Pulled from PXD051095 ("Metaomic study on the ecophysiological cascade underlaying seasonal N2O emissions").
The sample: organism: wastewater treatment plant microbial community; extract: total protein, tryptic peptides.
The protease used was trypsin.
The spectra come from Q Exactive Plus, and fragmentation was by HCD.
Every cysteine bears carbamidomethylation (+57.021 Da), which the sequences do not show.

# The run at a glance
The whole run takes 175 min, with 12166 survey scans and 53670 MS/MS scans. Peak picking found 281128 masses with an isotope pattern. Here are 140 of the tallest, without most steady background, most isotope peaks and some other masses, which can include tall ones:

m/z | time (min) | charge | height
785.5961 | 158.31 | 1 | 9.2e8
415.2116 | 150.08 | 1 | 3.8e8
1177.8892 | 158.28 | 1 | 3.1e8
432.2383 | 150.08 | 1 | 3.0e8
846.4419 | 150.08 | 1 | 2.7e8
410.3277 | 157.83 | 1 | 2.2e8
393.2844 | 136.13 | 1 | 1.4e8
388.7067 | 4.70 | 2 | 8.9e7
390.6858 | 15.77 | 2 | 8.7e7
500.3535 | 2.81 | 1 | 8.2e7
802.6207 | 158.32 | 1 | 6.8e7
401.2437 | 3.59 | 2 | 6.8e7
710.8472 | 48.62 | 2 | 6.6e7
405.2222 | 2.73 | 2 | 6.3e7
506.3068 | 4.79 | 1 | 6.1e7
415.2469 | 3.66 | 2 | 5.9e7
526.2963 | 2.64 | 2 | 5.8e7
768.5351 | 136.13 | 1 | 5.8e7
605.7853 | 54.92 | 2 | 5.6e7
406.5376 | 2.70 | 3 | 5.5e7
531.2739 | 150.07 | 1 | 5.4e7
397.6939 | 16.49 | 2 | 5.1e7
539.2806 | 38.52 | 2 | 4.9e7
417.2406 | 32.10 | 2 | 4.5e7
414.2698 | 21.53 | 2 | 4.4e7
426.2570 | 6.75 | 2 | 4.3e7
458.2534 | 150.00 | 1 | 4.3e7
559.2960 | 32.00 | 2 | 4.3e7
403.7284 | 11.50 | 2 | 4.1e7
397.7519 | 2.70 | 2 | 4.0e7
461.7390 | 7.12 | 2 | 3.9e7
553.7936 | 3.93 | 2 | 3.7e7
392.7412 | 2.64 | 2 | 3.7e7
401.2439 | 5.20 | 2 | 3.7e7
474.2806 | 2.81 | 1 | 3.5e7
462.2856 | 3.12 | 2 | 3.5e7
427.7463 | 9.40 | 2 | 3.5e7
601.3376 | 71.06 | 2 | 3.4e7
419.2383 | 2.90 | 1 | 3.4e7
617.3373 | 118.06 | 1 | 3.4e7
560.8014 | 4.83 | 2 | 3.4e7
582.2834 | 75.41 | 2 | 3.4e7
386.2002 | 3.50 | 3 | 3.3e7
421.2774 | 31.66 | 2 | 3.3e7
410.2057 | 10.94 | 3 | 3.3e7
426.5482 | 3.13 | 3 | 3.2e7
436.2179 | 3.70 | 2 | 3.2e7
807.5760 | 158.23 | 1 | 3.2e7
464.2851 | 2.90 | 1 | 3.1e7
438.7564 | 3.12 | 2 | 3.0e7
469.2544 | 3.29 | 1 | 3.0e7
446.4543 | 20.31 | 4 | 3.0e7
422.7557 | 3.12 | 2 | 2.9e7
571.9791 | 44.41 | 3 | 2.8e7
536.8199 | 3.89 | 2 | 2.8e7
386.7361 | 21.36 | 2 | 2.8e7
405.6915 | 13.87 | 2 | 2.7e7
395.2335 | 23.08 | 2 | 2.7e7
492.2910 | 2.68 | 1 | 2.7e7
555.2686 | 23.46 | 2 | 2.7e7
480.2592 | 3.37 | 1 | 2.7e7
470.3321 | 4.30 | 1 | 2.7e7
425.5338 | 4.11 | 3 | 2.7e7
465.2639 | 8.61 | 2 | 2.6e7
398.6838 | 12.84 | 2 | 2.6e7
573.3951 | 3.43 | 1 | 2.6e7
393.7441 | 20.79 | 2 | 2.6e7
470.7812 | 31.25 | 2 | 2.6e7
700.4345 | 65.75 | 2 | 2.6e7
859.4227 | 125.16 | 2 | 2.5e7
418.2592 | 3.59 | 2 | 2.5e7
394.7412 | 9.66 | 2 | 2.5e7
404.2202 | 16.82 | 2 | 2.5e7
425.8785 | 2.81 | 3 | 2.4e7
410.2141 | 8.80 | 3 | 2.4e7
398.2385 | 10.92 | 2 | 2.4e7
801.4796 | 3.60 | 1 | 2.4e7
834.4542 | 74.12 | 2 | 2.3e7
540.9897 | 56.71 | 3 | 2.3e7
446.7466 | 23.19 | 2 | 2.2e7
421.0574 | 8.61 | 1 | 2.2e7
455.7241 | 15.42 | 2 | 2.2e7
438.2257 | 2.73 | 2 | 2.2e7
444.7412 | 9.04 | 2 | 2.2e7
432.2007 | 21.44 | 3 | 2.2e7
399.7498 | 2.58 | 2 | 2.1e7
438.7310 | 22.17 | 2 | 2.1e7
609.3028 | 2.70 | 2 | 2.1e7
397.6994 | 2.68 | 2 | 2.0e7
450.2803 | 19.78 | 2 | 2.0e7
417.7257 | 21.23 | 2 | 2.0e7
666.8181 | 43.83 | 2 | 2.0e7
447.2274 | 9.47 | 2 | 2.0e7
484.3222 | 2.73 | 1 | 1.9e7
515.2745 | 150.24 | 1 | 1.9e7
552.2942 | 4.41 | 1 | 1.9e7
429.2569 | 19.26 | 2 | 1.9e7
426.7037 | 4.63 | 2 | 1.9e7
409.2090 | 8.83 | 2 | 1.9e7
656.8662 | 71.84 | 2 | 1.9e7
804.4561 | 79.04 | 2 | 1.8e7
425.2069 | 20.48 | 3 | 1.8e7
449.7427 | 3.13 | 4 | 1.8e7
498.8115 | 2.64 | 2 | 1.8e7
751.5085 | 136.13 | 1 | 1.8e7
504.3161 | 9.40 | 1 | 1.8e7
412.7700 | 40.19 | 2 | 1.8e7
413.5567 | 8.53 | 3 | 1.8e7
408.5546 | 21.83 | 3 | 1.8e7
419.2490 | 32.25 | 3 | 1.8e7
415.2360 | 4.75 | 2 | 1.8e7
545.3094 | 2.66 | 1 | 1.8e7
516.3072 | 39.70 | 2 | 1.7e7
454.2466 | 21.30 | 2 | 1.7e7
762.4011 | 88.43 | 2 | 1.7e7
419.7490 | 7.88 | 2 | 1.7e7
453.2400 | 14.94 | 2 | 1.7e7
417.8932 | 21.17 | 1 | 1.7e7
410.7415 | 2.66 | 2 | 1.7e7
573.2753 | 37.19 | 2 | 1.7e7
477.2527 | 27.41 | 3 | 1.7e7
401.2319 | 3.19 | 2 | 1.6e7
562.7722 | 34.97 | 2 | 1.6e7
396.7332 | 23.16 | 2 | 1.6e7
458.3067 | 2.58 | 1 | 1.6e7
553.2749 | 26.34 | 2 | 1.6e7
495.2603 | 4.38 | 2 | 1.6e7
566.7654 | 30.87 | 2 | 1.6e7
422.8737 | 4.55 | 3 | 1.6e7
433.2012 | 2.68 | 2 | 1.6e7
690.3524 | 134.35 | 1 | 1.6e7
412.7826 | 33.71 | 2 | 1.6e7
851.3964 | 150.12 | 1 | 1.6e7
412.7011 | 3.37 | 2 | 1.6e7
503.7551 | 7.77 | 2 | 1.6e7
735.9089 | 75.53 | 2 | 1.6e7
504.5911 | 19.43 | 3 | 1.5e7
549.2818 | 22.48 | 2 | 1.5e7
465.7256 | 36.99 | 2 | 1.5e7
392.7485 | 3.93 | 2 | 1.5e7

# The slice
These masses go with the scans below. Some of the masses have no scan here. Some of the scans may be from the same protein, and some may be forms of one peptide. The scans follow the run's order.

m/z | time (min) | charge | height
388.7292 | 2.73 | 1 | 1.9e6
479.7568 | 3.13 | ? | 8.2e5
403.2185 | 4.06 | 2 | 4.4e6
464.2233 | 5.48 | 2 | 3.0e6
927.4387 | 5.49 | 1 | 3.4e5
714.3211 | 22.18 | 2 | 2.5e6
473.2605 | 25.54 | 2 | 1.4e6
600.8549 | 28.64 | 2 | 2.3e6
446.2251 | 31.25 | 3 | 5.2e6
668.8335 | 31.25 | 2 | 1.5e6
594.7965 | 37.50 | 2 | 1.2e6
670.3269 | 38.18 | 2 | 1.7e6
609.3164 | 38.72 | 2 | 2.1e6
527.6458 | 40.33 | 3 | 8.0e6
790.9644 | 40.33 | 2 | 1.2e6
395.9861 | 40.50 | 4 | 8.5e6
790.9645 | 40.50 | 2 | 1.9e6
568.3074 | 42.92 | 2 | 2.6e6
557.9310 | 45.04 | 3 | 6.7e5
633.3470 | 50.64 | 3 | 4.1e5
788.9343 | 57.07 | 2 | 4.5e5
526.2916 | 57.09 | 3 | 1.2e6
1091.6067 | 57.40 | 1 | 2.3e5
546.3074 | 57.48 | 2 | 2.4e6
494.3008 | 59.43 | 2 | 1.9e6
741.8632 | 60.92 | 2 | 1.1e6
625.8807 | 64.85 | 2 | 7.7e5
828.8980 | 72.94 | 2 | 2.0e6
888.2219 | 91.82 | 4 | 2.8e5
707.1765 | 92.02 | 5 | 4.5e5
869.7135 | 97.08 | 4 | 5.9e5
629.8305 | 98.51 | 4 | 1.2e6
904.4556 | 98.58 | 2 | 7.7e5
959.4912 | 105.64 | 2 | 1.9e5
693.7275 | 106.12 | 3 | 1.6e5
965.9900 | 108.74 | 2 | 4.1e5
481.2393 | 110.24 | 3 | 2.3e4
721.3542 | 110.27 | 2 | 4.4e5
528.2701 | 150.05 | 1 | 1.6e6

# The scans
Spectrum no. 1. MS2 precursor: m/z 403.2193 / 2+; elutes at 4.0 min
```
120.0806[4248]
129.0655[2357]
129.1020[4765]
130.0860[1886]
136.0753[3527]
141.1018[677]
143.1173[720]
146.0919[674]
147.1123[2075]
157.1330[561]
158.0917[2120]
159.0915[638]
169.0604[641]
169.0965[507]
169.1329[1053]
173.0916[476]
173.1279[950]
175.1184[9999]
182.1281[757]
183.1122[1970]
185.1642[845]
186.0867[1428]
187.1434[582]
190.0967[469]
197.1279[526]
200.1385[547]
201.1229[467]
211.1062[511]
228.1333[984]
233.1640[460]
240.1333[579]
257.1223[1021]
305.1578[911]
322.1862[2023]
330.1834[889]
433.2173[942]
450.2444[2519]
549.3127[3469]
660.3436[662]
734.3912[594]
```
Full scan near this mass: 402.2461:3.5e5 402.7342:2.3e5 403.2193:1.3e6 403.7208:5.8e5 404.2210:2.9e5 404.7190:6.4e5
Top candidate: AGQVQFR (prob. 0.95)
Source protein: Large ribosomal subunit protein uL1 (rplA, A0A0F7K930, Nitrosomonas communis)
Marked peaks: {"Imm-F": 120.0806, "b2": 129.0655, "y1-NH3": 158.0917, "y1": 175.1184, "internal GQ": 186.0867, "internal QV-CO": 200.1385, "internal QV": 228.1333, "b3": 257.1223, "y2-NH3": 305.1578, "y2": 322.1862, "y3-NH3": 433.2173, "y3": 450.2444, "y4": 549.3127, "y5-NH3": 660.3436, "y6": 734.3912}

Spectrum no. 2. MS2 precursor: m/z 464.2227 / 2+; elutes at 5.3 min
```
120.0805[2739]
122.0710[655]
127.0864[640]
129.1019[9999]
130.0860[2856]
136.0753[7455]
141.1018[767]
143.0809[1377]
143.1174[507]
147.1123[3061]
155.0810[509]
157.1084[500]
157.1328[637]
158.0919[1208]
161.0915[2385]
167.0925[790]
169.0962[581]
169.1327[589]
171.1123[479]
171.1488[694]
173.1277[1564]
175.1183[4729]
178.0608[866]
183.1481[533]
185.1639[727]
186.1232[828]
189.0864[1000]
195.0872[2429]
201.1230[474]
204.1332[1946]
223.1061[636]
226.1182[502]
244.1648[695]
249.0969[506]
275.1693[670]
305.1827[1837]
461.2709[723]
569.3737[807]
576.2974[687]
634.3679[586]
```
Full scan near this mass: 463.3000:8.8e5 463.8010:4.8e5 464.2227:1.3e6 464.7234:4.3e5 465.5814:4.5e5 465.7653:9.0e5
Top candidate: TSYDGVTGK (prob. 0.99)
Source protein: a variant or close relative of Leucine-, isoleucine-, valine-, threonine-, and alanine-binding protein (ACCUM_0680, A0A5S4ETG5, Candidatus Accumulibacter)
Marked peaks: {"y1-H2O": 129.1019, "y1-NH3": 130.0860, "Imm-Y": 136.0753, "y1": 147.1123, "a2": 161.0915, "y2-H2O": 186.1232, "b2": 189.0864, "y2": 204.1332, "y3": 305.1827, "y5": 461.2709, "y6": 576.2974}

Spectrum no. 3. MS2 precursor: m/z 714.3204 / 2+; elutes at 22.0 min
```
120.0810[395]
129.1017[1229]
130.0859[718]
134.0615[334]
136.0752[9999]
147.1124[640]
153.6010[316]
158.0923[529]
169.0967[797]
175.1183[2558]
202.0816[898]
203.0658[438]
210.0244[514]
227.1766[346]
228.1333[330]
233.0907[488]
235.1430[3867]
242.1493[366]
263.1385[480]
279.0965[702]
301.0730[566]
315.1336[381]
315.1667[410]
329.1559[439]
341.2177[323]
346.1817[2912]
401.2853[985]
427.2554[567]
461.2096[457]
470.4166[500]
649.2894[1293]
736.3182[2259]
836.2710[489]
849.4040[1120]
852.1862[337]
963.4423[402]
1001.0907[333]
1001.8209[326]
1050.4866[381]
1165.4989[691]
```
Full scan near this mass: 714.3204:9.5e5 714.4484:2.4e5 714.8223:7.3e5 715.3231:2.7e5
Top candidate: VYDSNLSSTDNGR (prob. 0.99)
Source protein: Porin (E4Q23_03640, A0ABX1TRQ4, Candidatus Accumulibacter)
Marked peaks: {"Imm-Y": 136.0752, "y1-NH3": 158.0923, "y1": 175.1183, "internal SN": 202.0816, "internal DS": 203.0658, "internal NL": 228.1333, "a2": 235.1430, "b2": 263.1385, "internal YD": 279.0965, "internal SNL": 315.1667, "y3-NH3": 329.1559, "y3": 346.1817, "y4": 461.2096, "y6": 649.2894, "y7": 736.3182, "y8": 849.4040, "y9": 963.4423, "y10": 1050.4866, "y11": 1165.4989}

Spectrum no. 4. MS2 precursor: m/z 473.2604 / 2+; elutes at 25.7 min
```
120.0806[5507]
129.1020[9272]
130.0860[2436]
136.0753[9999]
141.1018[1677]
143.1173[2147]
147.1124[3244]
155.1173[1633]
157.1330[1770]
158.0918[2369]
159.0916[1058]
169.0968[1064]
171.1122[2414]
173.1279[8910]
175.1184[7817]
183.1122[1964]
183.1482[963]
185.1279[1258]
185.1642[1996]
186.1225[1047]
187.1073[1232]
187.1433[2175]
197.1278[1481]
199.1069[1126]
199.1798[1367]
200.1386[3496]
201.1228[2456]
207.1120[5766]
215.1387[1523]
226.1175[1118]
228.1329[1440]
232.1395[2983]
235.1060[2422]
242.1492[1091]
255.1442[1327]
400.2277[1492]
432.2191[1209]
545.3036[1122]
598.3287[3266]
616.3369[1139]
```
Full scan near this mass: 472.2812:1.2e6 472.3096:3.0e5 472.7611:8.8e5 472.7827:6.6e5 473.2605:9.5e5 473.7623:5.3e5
Top candidate: SIQALAEGR isolated at M+1 (prob. 0.99)
Source protein: Acetyl-coenzyme A synthetase (acs, A0A080M3L4, Candidatus Accumulibacter)
Marked peaks: {"y1-NH3": 158.0918, "a2": 173.1279, "y1": 175.1184, "b2-H2O": 183.1122, "b2": 201.1228, "y2": 232.1395, "y4": 432.2191, "y5": 545.3036, "y6-H2O": 598.3287, "y6": 616.3369}

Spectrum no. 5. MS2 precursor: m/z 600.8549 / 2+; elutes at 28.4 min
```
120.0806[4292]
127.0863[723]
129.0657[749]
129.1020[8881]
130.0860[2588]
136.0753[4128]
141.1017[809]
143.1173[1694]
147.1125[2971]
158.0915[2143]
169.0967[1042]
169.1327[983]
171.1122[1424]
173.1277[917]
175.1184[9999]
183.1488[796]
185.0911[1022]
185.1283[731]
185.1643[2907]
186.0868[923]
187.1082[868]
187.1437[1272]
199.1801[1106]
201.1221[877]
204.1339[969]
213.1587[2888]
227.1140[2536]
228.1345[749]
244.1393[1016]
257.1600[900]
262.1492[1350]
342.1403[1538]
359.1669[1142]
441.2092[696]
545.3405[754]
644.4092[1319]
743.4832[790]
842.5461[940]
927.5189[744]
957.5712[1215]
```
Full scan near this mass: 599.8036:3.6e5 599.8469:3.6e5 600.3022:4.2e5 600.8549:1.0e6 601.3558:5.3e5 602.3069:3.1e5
Top candidate: SRDVVVLSAVR (prob. 0.75); other (prob. 0.25)
Marked peaks: {"y1-NH3": 158.0915, "y1": 175.1184, "b2-NH3": 227.1140, "b2": 244.1393, "y2-NH3": 257.1600, "b3-NH3": 342.1403, "b3": 359.1669, "b4-NH3": 441.2092, "y5": 545.3405, "y6": 644.4092, "y7": 743.4832, "y8": 842.5461, "b9": 927.5189, "y9": 957.5712}

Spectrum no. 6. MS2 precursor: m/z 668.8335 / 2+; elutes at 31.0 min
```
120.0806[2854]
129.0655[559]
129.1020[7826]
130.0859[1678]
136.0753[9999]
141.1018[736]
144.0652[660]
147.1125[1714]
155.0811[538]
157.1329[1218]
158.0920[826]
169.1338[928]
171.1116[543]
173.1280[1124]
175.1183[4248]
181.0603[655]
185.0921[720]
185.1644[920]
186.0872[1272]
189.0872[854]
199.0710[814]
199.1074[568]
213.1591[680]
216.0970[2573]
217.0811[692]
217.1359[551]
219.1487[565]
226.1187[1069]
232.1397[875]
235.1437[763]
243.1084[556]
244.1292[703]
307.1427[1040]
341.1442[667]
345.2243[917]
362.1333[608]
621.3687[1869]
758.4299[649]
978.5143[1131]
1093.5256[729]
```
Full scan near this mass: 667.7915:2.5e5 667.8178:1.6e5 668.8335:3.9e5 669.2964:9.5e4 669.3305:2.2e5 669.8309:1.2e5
Top candidate: DKDGYHYILGR (prob. 0.98)
Source protein: Acetyl-coenzyme A synthetase (acs, A0A080M3L4, Candidatus Accumulibacter)
Marked peaks: {"Imm-Y": 136.0753, "y1-NH3": 158.0920, "internal LG": 171.1116, "y1": 175.1183, "b2-H2O": 226.1187, "y2": 232.1397, "b2": 244.1292, "b3-H2O": 341.1442, "y3": 345.2243, "y5": 621.3687, "y6": 758.4299, "y8": 978.5143}

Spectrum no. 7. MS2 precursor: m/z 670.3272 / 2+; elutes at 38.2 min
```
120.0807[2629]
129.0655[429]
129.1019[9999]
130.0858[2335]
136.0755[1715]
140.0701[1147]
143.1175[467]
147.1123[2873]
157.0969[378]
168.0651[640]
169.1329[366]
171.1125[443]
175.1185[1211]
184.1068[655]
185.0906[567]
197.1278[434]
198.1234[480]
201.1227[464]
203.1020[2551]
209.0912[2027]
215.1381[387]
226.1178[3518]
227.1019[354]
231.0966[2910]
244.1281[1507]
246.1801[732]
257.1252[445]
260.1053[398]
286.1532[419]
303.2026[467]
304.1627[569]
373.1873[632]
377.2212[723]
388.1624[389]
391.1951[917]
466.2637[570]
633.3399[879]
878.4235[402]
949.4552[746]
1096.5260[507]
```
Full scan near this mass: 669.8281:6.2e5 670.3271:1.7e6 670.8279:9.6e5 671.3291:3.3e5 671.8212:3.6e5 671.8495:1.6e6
Top candidate: DKFANMGAQMVK (prob. 0.75); other (prob. 0.25)
Marked peaks: {"Imm-F": 120.0807, "y1-H2O": 129.1019, "y1-NH3": 130.0858, "y1": 147.1123, "b2-H2O": 226.1178, "b2-NH3": 227.1019, "b2": 244.1281, "y2": 246.1801, "internal GAQ": 257.1252, "internal MGA": 260.1053, "b3-H2O": 373.1873, "y3": 377.2212, "internal MGAQ": 388.1624, "b3": 391.1951, "y6": 633.3399, "y8": 878.4235, "y9": 949.4552, "y10": 1096.5260}

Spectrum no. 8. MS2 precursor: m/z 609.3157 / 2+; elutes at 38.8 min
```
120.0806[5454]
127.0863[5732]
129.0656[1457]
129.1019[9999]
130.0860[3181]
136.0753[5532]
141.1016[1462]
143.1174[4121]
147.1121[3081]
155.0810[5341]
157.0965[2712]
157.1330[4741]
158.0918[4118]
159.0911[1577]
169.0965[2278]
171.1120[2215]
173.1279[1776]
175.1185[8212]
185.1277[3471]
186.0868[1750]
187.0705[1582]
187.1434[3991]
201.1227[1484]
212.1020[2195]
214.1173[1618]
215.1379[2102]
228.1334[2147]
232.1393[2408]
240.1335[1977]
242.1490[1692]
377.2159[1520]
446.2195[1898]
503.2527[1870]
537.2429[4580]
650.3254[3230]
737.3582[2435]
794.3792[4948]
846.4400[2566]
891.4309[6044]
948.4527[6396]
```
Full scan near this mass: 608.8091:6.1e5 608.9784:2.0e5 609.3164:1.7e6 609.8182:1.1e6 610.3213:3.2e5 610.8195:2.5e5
Top candidate: VGIGPGSICTTR (prob. 0.99)
Source protein: Inosine-5'-monophosphate dehydrogenase (guaB, A0A1H2E0X0, Nitrosomonas ureae)
Marked peaks: {"internal GP-CO": 127.0863, "a2": 129.1019, "internal GI-CO": 143.1174, "internal GP": 155.0810, "b2": 157.0965, "y1-NH3": 158.0918, "internal GI": 171.1120, "internal SI-CO": 173.1279, "y1": 175.1185, "internal SI": 201.1227, "internal GPG": 212.1020, "internal GIG": 228.1334, "y3": 377.2159, "y8++": 446.2195, "y4": 537.2429, "y5": 650.3254, "y6": 737.3582, "y7": 794.3792, "y8": 891.4309, "y9": 948.4527}

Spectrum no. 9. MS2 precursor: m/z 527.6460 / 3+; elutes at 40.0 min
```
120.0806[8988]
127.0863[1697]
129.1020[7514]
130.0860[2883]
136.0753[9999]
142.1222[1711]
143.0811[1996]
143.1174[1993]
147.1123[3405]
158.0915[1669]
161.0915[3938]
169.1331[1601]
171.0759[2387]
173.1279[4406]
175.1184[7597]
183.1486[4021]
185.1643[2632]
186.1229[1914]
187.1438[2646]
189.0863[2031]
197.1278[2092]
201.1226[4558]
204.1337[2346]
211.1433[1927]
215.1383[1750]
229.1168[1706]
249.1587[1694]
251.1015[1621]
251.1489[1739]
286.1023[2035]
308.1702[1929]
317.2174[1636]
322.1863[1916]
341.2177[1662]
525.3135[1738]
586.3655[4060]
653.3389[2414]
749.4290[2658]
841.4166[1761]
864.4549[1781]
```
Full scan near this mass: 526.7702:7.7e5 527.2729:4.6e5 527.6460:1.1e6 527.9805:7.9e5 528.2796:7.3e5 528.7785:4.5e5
Top candidate: IGHVAPLTGPIAHLGK (prob. 0.90)
Source protein: Leucine-, isoleucine-, valine-, threonine-, and alanine-binding protein (ACCUM_0680, A0A5S4ETG5, Candidatus Accumulibacter)
Marked peaks: {"y1-H2O": 129.1020, "y1-NH3": 130.0860, "a2": 143.1174, "y1": 147.1123, "y2-H2O": 186.1229, "y2": 204.1337, "b3": 308.1702, "y3": 317.2174, "y5": 525.3135}

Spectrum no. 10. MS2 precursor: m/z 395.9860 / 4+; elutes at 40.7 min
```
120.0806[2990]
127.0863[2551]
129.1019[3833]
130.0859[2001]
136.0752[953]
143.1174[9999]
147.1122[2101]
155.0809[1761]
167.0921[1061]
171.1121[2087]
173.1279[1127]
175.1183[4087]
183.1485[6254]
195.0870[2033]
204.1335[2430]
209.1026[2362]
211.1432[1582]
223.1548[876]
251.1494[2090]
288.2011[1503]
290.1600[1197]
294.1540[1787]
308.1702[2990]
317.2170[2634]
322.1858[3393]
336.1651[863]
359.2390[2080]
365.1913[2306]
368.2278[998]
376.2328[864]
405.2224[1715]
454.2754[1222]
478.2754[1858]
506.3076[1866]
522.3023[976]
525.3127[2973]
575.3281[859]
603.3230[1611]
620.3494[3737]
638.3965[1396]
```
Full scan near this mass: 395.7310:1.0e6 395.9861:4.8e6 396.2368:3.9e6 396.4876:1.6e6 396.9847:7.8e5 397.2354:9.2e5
The same neutral mass as scan 9, at another charge. Recurring here: that scan's b3, y1, y2, y3 and y5.
Top candidate: IGHVAPLTGPIAHLGK (prob. 0.99)
Source protein: Leucine-, isoleucine-, valine-, threonine-, and alanine-binding protein (ACCUM_0680, A0A5S4ETG5, Candidatus Accumulibacter)
Marked peaks: {"y1-H2O": 129.1019, "y1-NH3": 130.0859, "a2": 143.1174, "y1": 147.1122, "b2": 171.1121, "y2": 204.1335, "b3-H2O": 290.1600, "internal GHV": 294.1540, "b3": 308.1702, "y3": 317.2170, "internal IAH": 322.1858, "internal GHVA": 365.1913, "y7++": 368.2278, "internal HVAP": 405.2224, "y4": 454.2754, "b5": 478.2754, "y5": 525.3127, "b6": 575.3281, "y6": 638.3965}

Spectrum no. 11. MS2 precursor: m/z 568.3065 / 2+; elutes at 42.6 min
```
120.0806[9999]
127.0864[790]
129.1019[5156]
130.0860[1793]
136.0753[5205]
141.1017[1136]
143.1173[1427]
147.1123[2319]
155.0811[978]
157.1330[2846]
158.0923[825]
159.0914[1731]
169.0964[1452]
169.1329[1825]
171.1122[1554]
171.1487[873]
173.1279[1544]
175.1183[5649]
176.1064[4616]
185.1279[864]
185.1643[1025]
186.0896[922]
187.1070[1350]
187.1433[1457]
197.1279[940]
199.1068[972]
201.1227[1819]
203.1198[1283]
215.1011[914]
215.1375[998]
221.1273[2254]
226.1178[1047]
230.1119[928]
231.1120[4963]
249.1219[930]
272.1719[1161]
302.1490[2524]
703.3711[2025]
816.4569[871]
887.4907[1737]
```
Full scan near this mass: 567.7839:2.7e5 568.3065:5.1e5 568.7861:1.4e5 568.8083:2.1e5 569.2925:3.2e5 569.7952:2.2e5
Top candidate: FTAITQIGER (prob. 0.85); other (prob. 0.15)
Source protein: a variant or close relative of Dehydratase (CRU78_14035, A0A6A7RVQ5, Candidatus Accumulibacter)
Marked peaks: {"Imm-F": 120.0806, "y1-NH3": 158.0923, "y1": 175.1183, "a2": 221.1273, "b2-H2O": 231.1120, "b2": 249.1219, "b3-H2O": 302.1490, "y6": 703.3711, "y7": 816.4569, "y8": 887.4907}

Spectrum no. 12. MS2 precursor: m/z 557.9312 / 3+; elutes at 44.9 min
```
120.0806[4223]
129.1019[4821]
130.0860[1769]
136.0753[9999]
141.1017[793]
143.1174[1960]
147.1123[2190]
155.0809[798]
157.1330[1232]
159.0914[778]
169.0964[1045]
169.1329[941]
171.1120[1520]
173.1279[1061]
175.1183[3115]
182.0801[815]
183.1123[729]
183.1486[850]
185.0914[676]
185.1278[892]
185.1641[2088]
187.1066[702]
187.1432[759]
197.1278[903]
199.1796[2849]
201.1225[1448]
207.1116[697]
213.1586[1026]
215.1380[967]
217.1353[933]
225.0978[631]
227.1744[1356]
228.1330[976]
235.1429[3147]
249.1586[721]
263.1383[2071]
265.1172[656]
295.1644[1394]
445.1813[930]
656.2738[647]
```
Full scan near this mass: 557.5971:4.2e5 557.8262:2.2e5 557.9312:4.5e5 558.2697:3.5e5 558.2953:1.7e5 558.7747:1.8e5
Top candidate: HSGYPGGIYETNFTK isolated at M+1 (prob. 0.60); other (prob. 0.40)
Source protein: Large ribosomal subunit protein uL13 (rplM, A0A5S4EHC1, Candidatus Accumulibacter), if the peptide is right
Marked peaks: {"Imm-F": 120.0806, "y1-H2O": 129.1019, "y1-NH3": 130.0860, "Imm-Y": 136.0753, "y1": 147.1123, "b2": 225.0978, "internal GGI": 228.1330, "b4": 445.1813, "b7": 656.2738}

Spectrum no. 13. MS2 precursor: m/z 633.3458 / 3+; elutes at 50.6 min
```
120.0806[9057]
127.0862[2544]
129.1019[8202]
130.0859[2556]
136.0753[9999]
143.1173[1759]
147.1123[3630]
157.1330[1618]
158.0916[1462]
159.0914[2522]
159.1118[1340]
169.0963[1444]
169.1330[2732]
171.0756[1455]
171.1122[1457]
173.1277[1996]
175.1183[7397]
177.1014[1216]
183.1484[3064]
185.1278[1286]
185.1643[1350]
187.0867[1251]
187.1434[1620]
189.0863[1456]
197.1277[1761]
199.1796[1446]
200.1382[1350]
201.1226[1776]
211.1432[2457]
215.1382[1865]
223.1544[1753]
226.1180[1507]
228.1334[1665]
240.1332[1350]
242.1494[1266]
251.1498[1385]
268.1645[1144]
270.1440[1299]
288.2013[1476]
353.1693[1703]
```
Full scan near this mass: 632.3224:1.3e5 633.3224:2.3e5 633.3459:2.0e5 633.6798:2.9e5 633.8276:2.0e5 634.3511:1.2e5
Top candidate: no confident match

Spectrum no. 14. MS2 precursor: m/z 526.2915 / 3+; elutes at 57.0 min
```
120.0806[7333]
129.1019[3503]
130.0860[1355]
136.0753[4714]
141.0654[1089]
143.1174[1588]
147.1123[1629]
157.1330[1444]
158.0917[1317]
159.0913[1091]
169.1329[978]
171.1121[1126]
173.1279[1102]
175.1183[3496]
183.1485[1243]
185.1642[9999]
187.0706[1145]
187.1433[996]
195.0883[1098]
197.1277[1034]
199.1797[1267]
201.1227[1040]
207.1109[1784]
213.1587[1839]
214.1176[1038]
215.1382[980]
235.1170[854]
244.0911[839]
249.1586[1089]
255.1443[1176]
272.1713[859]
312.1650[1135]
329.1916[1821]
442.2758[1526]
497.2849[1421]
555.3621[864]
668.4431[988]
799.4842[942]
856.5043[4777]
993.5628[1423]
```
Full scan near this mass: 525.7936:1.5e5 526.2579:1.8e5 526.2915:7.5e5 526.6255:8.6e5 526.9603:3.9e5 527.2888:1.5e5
Top candidate: VLGGEGAHGMLILGPR (prob. 0.99)
Source protein: phosphoserine transaminase (ACCUM_1143, A0A5S4FCJ7, Candidatus Accumulibacter)
Marked peaks: {"internal LG-CO": 143.1174, "y1-NH3": 158.0917, "internal LG": 171.1121, "y1": 175.1183, "a2": 185.1642, "internal GE": 187.0706, "internal HG": 195.0883, "b2": 213.1587, "internal GGE": 244.0911, "y2-NH3": 255.1443, "y2": 272.1713, "y3-NH3": 312.1650, "y3": 329.1916, "y4": 442.2758, "y9++": 497.2849, "y5": 555.3621, "y6": 668.4431, "y7": 799.4842, "y8": 856.5043, "y9": 993.5628}

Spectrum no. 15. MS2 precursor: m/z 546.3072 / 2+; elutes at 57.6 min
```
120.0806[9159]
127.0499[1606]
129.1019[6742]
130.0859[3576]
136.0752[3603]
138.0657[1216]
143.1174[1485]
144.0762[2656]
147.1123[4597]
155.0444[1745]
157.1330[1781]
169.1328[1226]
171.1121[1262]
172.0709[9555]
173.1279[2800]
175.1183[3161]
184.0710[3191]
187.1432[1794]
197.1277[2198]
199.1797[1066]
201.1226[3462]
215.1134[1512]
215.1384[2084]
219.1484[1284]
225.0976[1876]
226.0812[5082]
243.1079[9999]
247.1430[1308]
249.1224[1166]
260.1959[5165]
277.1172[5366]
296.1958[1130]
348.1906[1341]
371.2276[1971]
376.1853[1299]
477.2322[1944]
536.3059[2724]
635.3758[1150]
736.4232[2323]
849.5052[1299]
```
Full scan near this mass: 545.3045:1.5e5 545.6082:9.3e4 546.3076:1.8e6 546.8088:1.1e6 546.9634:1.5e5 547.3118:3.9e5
Top candidate: NGAITVFEIK (prob. 0.99)
Source protein: Leucine-, isoleucine-, valine-, threonine-, and alanine-binding protein (ACCUM_0680, A0A5S4ETG5, Candidatus Accumulibacter)
Marked peaks: {"Imm-F": 120.0806, "y1-H2O": 129.1019, "y1-NH3": 130.0859, "a2": 144.0762, "y1": 147.1123, "b2-NH3": 155.0444, "b2": 172.0709, "internal TV-CO": 173.1279, "internal IT-CO": 187.1432, "internal IT-H2O": 197.1277, "internal TV": 201.1226, "a3": 215.1134, "internal IT": 215.1384, "internal VF-CO": 219.1484, "b3-H2O": 225.0976, "b3-NH3": 226.0812, "b3": 243.1079, "internal VF": 247.1430, "internal FE-CO": 249.1224, "y2": 260.1959, "internal FE": 277.1172, "internal TVF": 348.1906, "y3-H2O": 371.2276, "internal VFE": 376.1853, "internal TVFE": 477.2322, "y4": 536.3059, "y5": 635.3758, "y6": 736.4232, "y7": 849.5052}

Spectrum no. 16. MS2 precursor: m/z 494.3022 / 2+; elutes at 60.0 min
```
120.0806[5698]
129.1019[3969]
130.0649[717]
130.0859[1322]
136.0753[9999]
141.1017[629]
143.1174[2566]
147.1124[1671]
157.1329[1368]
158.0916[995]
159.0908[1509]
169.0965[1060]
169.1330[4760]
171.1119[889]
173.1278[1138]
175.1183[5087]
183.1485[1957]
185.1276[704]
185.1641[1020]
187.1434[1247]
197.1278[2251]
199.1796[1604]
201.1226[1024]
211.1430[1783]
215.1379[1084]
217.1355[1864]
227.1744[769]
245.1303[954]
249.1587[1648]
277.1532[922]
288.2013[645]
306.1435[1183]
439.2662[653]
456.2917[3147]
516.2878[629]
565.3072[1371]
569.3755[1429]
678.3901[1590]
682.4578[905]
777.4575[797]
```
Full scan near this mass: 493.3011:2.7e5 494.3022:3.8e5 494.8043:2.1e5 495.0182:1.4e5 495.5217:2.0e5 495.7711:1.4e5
Top candidate: IPVAVYGLR (prob. 0.60); other (prob. 0.40)
Source protein: Curli production assembly/transport protein CsgG (AW09_003415, A0A080LSN5, Candidatus Accumulibacter), if the peptide is right
Marked peaks: {"Imm-Y": 136.0753, "y1-NH3": 158.0916, "y1": 175.1183, "a2": 183.1485, "b2": 211.1430, "y2": 288.2013, "y6": 678.3901, "y7": 777.4575}

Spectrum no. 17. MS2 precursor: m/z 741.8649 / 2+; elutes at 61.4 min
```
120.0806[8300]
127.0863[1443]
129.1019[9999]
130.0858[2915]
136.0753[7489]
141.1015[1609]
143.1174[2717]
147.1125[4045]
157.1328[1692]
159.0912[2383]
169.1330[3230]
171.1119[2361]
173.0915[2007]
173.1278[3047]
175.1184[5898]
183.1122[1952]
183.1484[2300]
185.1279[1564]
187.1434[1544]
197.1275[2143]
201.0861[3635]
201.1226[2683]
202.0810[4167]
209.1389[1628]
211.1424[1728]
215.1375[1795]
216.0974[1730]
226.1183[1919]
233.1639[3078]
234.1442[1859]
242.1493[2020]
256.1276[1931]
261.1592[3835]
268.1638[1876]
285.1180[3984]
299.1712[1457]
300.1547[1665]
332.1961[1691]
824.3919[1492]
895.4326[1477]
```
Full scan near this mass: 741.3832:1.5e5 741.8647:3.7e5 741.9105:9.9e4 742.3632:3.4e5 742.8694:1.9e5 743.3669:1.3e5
Top candidate: SNTATLAWTTAMSK (prob. 0.90)
Source protein: Porin (E4Q23_03640, A0ABX1TRQ4, Candidatus Accumulibacter)
Marked peaks: {"y1-H2O": 129.1019, "y1-NH3": 130.0858, "y1": 147.1125, "Imm-W": 159.0912, "b2": 202.0810, "y2": 234.1442, "b3-H2O": 285.1180, "y7": 824.3919, "y8": 895.4326}

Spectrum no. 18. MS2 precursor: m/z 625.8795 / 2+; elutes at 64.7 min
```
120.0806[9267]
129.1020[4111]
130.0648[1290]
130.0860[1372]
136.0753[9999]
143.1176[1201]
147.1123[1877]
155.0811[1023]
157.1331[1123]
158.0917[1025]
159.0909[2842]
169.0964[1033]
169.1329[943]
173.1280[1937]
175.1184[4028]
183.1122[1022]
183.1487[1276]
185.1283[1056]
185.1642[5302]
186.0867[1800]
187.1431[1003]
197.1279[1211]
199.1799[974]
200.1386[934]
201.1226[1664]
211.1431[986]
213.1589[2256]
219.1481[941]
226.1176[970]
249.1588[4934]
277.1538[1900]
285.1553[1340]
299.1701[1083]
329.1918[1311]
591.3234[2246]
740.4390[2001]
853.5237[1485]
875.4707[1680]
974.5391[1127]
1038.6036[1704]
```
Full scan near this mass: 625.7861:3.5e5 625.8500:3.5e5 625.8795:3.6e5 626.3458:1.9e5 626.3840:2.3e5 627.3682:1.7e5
Top candidate: IVGQLGQILGPR (prob. 0.90)
Source protein: Large ribosomal subunit protein uL1 (rplA, A0A0F7K930, Nitrosomonas communis)
Marked peaks: {"y1-NH3": 158.0917, "y1": 175.1184, "a2": 185.1642, "b2": 213.1589, "internal VGQ": 285.1553, "internal GQL": 299.1701, "y3": 329.1918, "y7": 740.4390, "y8": 853.5237, "y10": 1038.6036}

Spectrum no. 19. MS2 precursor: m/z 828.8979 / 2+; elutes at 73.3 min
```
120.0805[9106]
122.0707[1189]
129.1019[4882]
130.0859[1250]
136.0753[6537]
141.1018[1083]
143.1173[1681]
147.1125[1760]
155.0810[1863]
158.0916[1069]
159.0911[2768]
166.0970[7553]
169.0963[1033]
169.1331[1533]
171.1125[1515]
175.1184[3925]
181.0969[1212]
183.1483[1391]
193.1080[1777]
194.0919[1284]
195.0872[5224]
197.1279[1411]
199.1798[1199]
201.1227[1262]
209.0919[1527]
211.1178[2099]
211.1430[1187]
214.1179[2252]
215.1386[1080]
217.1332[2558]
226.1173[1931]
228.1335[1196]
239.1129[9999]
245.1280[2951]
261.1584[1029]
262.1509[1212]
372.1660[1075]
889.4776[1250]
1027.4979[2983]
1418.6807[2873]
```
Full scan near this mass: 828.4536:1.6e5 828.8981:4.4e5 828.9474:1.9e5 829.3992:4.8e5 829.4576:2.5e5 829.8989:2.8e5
Top candidate: unidentified

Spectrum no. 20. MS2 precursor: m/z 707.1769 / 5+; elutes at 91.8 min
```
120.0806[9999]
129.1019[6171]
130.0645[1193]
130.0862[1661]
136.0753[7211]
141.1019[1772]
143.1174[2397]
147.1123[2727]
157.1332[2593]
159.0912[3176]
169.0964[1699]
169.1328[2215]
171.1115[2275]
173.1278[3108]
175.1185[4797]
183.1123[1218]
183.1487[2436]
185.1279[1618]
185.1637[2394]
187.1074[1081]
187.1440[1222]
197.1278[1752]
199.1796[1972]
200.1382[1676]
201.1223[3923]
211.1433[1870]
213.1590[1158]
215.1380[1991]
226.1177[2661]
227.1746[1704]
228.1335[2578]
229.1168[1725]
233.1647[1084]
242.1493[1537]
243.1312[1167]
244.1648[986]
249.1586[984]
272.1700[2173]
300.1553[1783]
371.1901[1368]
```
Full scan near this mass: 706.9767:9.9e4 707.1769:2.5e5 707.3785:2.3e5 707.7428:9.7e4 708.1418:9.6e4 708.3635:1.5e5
Top candidate: not identified

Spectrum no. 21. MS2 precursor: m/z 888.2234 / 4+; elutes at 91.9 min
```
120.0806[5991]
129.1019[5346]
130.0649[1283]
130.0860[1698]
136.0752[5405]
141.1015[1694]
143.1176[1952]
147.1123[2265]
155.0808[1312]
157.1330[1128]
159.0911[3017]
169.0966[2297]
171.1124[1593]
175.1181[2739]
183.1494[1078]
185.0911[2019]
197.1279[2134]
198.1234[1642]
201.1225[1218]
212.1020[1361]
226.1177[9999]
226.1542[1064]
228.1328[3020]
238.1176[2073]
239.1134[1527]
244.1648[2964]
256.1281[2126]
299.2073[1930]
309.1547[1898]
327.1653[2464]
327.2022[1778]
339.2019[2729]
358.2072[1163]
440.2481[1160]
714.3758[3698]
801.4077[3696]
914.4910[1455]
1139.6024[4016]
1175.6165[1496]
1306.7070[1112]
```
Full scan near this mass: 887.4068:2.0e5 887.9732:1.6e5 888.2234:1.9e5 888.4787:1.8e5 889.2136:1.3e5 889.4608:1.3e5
Top candidate: VAGVVGHLNSGTTIPASAIYNQSGLPQISPSATNPK isolated at M+3 (prob. 0.85); other (prob. 0.15)
Source protein: Leucine-, isoleucine-, valine-, threonine-, and alanine-binding protein (ACCUM_0680, A0A5S4ETG5, Candidatus Accumulibacter)
Marked peaks: {"y1-H2O": 129.1019, "y1-NH3": 130.0860, "Imm-Y": 136.0752, "a2": 143.1176, "y1": 147.1123, "b2": 171.1124, "y2-H2O": 226.1542, "b3": 228.1328, "internal PAS-H2O": 238.1176, "y2": 244.1648, "internal PAS": 256.1281, "a4": 299.2073, "internal PASA": 327.1653, "b4": 327.2022, "internal LPQ": 339.2019, "y3": 358.2072, "internal PASAI": 440.2481, "y7": 714.3758, "y8": 801.4077, "y9": 914.4910, "y11": 1139.6024, "b13-H2O": 1175.6165, "b14": 1306.7070}

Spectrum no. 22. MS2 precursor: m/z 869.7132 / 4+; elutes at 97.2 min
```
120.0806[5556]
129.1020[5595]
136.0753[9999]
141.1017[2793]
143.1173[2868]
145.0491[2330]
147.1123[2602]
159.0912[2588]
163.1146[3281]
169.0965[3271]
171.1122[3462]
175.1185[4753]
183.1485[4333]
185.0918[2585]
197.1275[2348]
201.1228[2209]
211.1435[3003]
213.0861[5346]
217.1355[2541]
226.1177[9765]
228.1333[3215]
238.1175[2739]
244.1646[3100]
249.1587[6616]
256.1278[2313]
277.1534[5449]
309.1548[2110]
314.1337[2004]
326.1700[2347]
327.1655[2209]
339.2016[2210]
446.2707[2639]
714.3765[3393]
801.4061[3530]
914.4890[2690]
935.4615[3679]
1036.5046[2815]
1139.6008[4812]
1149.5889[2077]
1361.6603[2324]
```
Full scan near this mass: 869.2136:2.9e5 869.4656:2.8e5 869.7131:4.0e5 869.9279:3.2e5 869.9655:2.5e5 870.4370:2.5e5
Top candidate: VGVVGHLNSGTTIPASSIYNQAGLPQISPSATNPK (prob. 0.60); other (prob. 0.40)
Source protein: a variant or close relative of Leucine-, isoleucine-, valine-, threonine-, and alanine-binding protein (ACCUM_0680, A0A5S4ETG5, Candidatus Accumulibacter), if the peptide is right
Marked peaks: {"a2": 129.1020, "Imm-Y": 136.0753, "y1": 147.1123, "internal PAS-H2O": 238.1175, "y2": 244.1646, "internal PAS": 256.1278, "internal LPQ": 339.2016, "y7": 714.3765, "y8": 801.4061, "y9": 914.4890, "y11": 1139.6008}

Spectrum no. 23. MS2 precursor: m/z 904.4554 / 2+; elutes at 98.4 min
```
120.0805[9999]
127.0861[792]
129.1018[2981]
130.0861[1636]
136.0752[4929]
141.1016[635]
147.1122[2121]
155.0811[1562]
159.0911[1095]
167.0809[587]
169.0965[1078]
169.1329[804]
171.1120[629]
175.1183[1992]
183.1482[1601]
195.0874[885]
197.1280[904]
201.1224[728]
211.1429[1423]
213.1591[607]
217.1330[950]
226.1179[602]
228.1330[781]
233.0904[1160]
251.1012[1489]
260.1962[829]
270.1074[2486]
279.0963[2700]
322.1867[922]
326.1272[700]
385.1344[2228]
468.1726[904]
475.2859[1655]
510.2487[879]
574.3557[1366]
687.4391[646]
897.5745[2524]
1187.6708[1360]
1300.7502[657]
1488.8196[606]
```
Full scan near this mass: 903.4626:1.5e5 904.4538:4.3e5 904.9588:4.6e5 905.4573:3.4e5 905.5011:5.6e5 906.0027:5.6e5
Top candidate: YDFPGDDTPIIVGSALK (prob. 0.90)
Source protein: Elongation factor Tu (C8R28_10961, A0A1H9HR21, Nitrosomonas ureae)
Marked peaks: {"Imm-F": 120.0805, "internal PG-CO": 127.0861, "y1-H2O": 129.1018, "y1-NH3": 130.0861, "Imm-Y": 136.0752, "y1": 147.1122, "internal PG": 155.0811, "internal PI-CO": 183.1482, "internal PI": 211.1429, "internal IV": 213.1591, "a2": 251.1012, "y2": 260.1962, "internal PGD": 270.1074, "b2": 279.0963, "internal PGDD": 385.1344, "y5": 475.2859, "y6": 574.3557, "y7": 687.4391, "y9": 897.5745}

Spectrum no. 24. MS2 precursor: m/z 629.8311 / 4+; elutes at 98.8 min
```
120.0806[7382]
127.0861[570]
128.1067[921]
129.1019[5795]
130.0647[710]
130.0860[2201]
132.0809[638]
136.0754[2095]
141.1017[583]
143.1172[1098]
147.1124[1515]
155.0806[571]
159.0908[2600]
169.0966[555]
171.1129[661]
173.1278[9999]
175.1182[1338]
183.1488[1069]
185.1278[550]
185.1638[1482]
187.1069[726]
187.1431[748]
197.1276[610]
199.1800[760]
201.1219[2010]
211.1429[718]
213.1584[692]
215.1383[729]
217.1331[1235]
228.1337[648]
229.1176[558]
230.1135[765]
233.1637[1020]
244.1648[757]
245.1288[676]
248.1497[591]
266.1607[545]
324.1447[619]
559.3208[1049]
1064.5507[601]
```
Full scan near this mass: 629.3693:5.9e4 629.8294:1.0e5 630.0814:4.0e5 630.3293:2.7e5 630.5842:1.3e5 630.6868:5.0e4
Top candidate: SIDWHKPFTQVLDFSRPPFAK (prob. 0.60); other (prob. 0.40)
Source protein: Acetyl-coenzyme A synthetase (acs, A0A080M3L4, Candidatus Accumulibacter), if the peptide is right
Marked peaks: {"Imm-F": 120.0806, "y1-H2O": 129.1019, "y1-NH3": 130.0860, "y1": 147.1124, "Imm-W": 159.0908, "a2": 173.1278, "internal VL-CO": 185.1638, "b2": 201.1219, "internal VL": 213.1584, "internal PF-CO": 217.1331, "internal QV": 228.1337, "internal ID": 229.1176, "internal TQ": 230.1135, "internal PF": 245.1288, "internal HK": 266.1607, "internal WH": 324.1447, "y5": 559.3208, "y9": 1064.5507}

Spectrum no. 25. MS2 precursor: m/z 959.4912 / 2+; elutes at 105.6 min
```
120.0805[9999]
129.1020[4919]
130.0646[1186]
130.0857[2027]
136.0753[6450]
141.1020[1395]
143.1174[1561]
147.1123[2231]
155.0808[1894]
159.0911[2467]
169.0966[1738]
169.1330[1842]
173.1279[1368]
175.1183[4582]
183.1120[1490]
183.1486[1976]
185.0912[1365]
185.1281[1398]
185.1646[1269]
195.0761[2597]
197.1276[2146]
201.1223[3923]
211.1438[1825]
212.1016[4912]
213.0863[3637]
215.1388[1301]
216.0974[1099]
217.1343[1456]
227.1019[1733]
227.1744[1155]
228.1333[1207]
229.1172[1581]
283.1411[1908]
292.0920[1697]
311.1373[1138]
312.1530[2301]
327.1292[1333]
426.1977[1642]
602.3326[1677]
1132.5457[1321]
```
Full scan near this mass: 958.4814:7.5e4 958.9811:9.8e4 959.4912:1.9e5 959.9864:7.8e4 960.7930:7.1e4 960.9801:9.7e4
Top candidate: NPDVVFLGGMDAVGGPMLK isolated at M+1 (prob. 0.70); other (prob. 0.30)
Source protein: a variant or close relative of Leucine-, isoleucine-, valine-, threonine-, and alanine-binding protein (ACCUM_0680, A0A5S4ETG5, Candidatus Accumulibacter), if the peptide is right
Marked peaks: {"Imm-F": 120.0805, "y1-H2O": 129.1020, "y1-NH3": 130.0857, "y1": 147.1123, "b2-NH3": 195.0761, "b2": 212.1016, "internal LGG": 228.1333, "internal PDV": 312.1530, "b3": 327.1292, "b4": 426.1977, "y6": 602.3326, "y12": 1132.5457}

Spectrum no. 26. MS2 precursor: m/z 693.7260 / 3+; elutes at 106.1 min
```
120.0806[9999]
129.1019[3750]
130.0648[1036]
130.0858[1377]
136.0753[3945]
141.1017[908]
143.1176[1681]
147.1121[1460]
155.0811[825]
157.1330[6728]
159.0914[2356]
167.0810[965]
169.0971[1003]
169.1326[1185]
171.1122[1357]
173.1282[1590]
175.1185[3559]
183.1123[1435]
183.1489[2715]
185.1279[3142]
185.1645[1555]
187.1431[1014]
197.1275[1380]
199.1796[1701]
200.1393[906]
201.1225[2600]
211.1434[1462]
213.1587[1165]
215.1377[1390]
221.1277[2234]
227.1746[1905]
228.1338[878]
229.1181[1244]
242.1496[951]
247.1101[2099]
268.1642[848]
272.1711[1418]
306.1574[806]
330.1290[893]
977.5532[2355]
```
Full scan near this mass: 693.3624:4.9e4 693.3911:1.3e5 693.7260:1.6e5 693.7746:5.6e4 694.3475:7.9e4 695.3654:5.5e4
Top candidate: ALTFDDVLLIPAHSTVLPR isolated at M+1 (prob. 0.45); other (prob. 0.55)
Source protein: Inosine-5'-monophosphate dehydrogenase (guaB, A0A1H2E0X0, Nitrosomonas ureae), if the peptide is right
Marked peaks: {"Imm-F": 120.0806, "a2": 157.1330, "y1": 175.1185, "b2": 185.1279, "b3-H2O": 268.1642, "y2": 272.1711, "internal PAH": 306.1574, "internal DDV": 330.1290, "y9": 977.5532}

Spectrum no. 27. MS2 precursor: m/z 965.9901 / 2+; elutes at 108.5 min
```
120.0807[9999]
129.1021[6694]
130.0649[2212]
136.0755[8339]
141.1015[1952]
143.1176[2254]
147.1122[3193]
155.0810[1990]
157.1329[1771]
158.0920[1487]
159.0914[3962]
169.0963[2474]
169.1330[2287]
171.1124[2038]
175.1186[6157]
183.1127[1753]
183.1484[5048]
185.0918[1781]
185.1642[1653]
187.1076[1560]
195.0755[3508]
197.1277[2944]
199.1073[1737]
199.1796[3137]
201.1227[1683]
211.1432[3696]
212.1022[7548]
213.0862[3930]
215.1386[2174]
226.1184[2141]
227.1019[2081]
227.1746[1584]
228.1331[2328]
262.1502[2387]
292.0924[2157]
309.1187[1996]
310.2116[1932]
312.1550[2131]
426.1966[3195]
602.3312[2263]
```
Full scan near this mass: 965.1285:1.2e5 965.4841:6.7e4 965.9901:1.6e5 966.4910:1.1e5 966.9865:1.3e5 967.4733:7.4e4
Top candidate: NPDVIFLGGMDAVGGPMLK (prob. 0.60); other (prob. 0.40)
Source protein: Leucine-, isoleucine-, valine-, threonine-, and alanine-binding protein (ACCUM_0680, A0A5S4ETG5, Candidatus Accumulibacter), if the peptide is right
Marked peaks: {"Imm-F": 120.0807, "y1-H2O": 129.1021, "y1": 147.1122, "b2-NH3": 195.0755, "b2": 212.1022, "internal LGG": 228.1331, "b3-H2O": 309.1187, "internal PDV": 312.1550, "b4": 426.1966, "y6": 602.3312}

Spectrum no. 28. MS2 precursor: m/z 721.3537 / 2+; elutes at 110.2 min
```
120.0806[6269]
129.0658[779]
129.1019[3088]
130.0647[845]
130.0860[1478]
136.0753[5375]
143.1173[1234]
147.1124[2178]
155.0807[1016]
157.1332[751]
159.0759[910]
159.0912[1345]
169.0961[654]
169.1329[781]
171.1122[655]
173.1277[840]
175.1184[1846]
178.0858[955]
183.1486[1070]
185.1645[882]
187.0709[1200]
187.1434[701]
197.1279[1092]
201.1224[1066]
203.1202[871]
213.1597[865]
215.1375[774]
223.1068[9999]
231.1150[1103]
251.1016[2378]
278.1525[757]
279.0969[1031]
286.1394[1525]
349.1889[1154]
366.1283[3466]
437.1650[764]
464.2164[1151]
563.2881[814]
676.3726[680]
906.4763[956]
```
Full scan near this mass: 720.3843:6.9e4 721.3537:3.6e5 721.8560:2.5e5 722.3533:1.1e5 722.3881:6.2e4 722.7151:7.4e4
Top candidate: SYDAVMVLVDAMK (prob. 0.99)
Source protein: Leucine-, isoleucine-, valine-, threonine-, and alanine-binding protein (ACCUM_0680, A0A5S4ETG5, Candidatus Accumulibacter)
Marked peaks: {"y1-H2O": 129.1019, "y1-NH3": 130.0860, "Imm-Y": 136.0753, "internal AV-CO": 143.1173, "y1": 147.1124, "internal DA-CO": 159.0759, "internal AV": 171.1122, "internal VL-CO": 185.1645, "internal DA": 187.0709, "internal VM-CO": 203.1202, "internal VL": 213.1597, "a2": 223.1068, "internal VM": 231.1150, "b2": 251.1016, "y2": 278.1525, "internal YD": 279.0969, "internal DAV": 286.1394, "y3": 349.1889, "b3": 366.1283, "b4": 437.1650, "y4": 464.2164, "y5": 563.2881, "y6": 676.3726, "y8": 906.4763}

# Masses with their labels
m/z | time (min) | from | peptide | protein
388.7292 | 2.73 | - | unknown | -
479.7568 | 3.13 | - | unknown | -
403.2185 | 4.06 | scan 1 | AGQVQFR | rplA
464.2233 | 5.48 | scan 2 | TSYDGVTGK | a variant or close relative of Leucine-, isoleucine-, valine-, threonine-, and alanine-binding protein (A0A5S4ETG5)
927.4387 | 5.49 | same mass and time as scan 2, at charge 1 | TSYDGVTGK | a variant or close relative of Leucine-, isoleucine-, valine-, threonine-, and alanine-binding protein (A0A5S4ETG5)
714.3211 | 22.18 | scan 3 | VYDSNLSSTDNGR | Porin (A0ABX1TRQ4)
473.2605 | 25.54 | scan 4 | SIQALAEGR isolated at M+1 | acs
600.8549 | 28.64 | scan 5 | SRDVVVLSAVR (uncertain) | -
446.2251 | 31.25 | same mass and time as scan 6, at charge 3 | DKDGYHYILGR | acs
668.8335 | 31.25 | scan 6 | DKDGYHYILGR | acs
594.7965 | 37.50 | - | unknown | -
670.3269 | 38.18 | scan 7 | DKFANMGAQMVK (uncertain) | -
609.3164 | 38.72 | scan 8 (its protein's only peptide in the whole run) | VGIGPGSICTTR | guaB (rests on one peptide)
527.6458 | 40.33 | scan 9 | IGHVAPLTGPIAHLGK | Leucine-, isoleucine-, valine-, threonine-, and alanine-binding protein (A0A5S4ETG5)
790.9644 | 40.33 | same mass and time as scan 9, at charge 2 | IGHVAPLTGPIAHLGK | Leucine-, isoleucine-, valine-, threonine-, and alanine-binding protein (A0A5S4ETG5)
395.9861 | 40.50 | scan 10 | IGHVAPLTGPIAHLGK | Leucine-, isoleucine-, valine-, threonine-, and alanine-binding protein (A0A5S4ETG5)
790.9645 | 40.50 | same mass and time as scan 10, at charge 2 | IGHVAPLTGPIAHLGK | Leucine-, isoleucine-, valine-, threonine-, and alanine-binding protein (A0A5S4ETG5)
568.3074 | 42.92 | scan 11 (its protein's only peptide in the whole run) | FTAITQIGER | a variant or close relative of Dehydratase (A0A6A7RVQ5) (rests on one peptide)
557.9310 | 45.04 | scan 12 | HSGYPGGIYETNFTK isolated at M+1 (uncertain) | rplM, if the peptide is right
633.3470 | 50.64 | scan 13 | unknown | -
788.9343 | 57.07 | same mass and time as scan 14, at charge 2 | VLGGEGAHGMLILGPR | phosphoserine transaminase (A0A5S4FCJ7)
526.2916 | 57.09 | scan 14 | VLGGEGAHGMLILGPR | phosphoserine transaminase (A0A5S4FCJ7)
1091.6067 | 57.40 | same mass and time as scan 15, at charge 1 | NGAITVFEIK | Leucine-, isoleucine-, valine-, threonine-, and alanine-binding protein (A0A5S4ETG5)
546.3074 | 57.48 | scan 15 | NGAITVFEIK | Leucine-, isoleucine-, valine-, threonine-, and alanine-binding protein (A0A5S4ETG5)
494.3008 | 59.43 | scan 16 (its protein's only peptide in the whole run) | IPVAVYGLR (uncertain) | Curli production assembly/transport protein CsgG (A0A080LSN5), if the peptide is right (rests on one peptide)
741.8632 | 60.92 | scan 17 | SNTATLAWTTAMSK | Porin (A0ABX1TRQ4)
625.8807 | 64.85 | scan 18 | IVGQLGQILGPR | rplA
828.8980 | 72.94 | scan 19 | unknown | -
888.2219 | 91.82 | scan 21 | VAGVVGHLNSGTTIPASAIYNQSGLPQISPSATNPK isolated at M+3 | Leucine-, isoleucine-, valine-, threonine-, and alanine-binding protein (A0A5S4ETG5)
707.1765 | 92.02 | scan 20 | unknown | -
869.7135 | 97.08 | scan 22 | VGVVGHLNSGTTIPASSIYNQAGLPQISPSATNPK (uncertain) | a variant or close relative of Leucine-, isoleucine-, valine-, threonine-, and alanine-binding protein (A0A5S4ETG5), if the peptide is right
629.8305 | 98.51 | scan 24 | SIDWHKPFTQVLDFSRPPFAK (uncertain) | acs, if the peptide is right
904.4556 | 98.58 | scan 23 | YDFPGDDTPIIVGSALK | Elongation factor Tu (A0A1H9HR21)
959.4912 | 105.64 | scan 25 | NPDVVFLGGMDAVGGPMLK isolated at M+1 (uncertain) | a variant or close relative of Leucine-, isoleucine-, valine-, threonine-, and alanine-binding protein (A0A5S4ETG5), if the peptide is right
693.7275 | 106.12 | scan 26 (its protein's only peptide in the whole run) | ALTFDDVLLIPAHSTVLPR isolated at M+1 (only a guess) | guaB, if the peptide is right (rests on one peptide)
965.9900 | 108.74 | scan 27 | NPDVIFLGGMDAVGGPMLK (uncertain) | Leucine-, isoleucine-, valine-, threonine-, and alanine-binding protein (A0A5S4ETG5), if the peptide is right
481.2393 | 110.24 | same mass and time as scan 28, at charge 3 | SYDAVMVLVDAMK | Leucine-, isoleucine-, valine-, threonine-, and alanine-binding protein (A0A5S4ETG5)
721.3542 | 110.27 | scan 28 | SYDAVMVLVDAMK | Leucine-, isoleucine-, valine-, threonine-, and alanine-binding protein (A0A5S4ETG5)
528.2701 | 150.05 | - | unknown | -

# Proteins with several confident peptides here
- Scans 1 and 18: 2 peptides of Large ribosomal subunit protein uL1 (rplA, A0A0F7K930, Nitrosomonas communis). These scans cover residues 123-134 and 158-164 of its 231 residues.
- Scans 2, 9, 10, 15, 21 and 28: 5 peptides of Leucine-, isoleucine-, valine-, threonine-, and alanine-binding protein (ACCUM_0680, A0A5S4ETG5, Candidatus Accumulibacter) or of its close relatives. Scans 22, 25 and 27 may belong here too.
- Scans 3 and 17: 2 peptides of Porin (E4Q23_03640, A0ABX1TRQ4, Candidatus Accumulibacter). These scans cover residues 210-222 and 336-349 of its 396 residues.
- Scans 4 and 6: 2 peptides of Acetyl-coenzyme A synthetase (acs, A0A080M3L4, Candidatus Accumulibacter). These scans cover residues 421-431 and 535-543 of its 568 residues. Scan 24 may belong here too.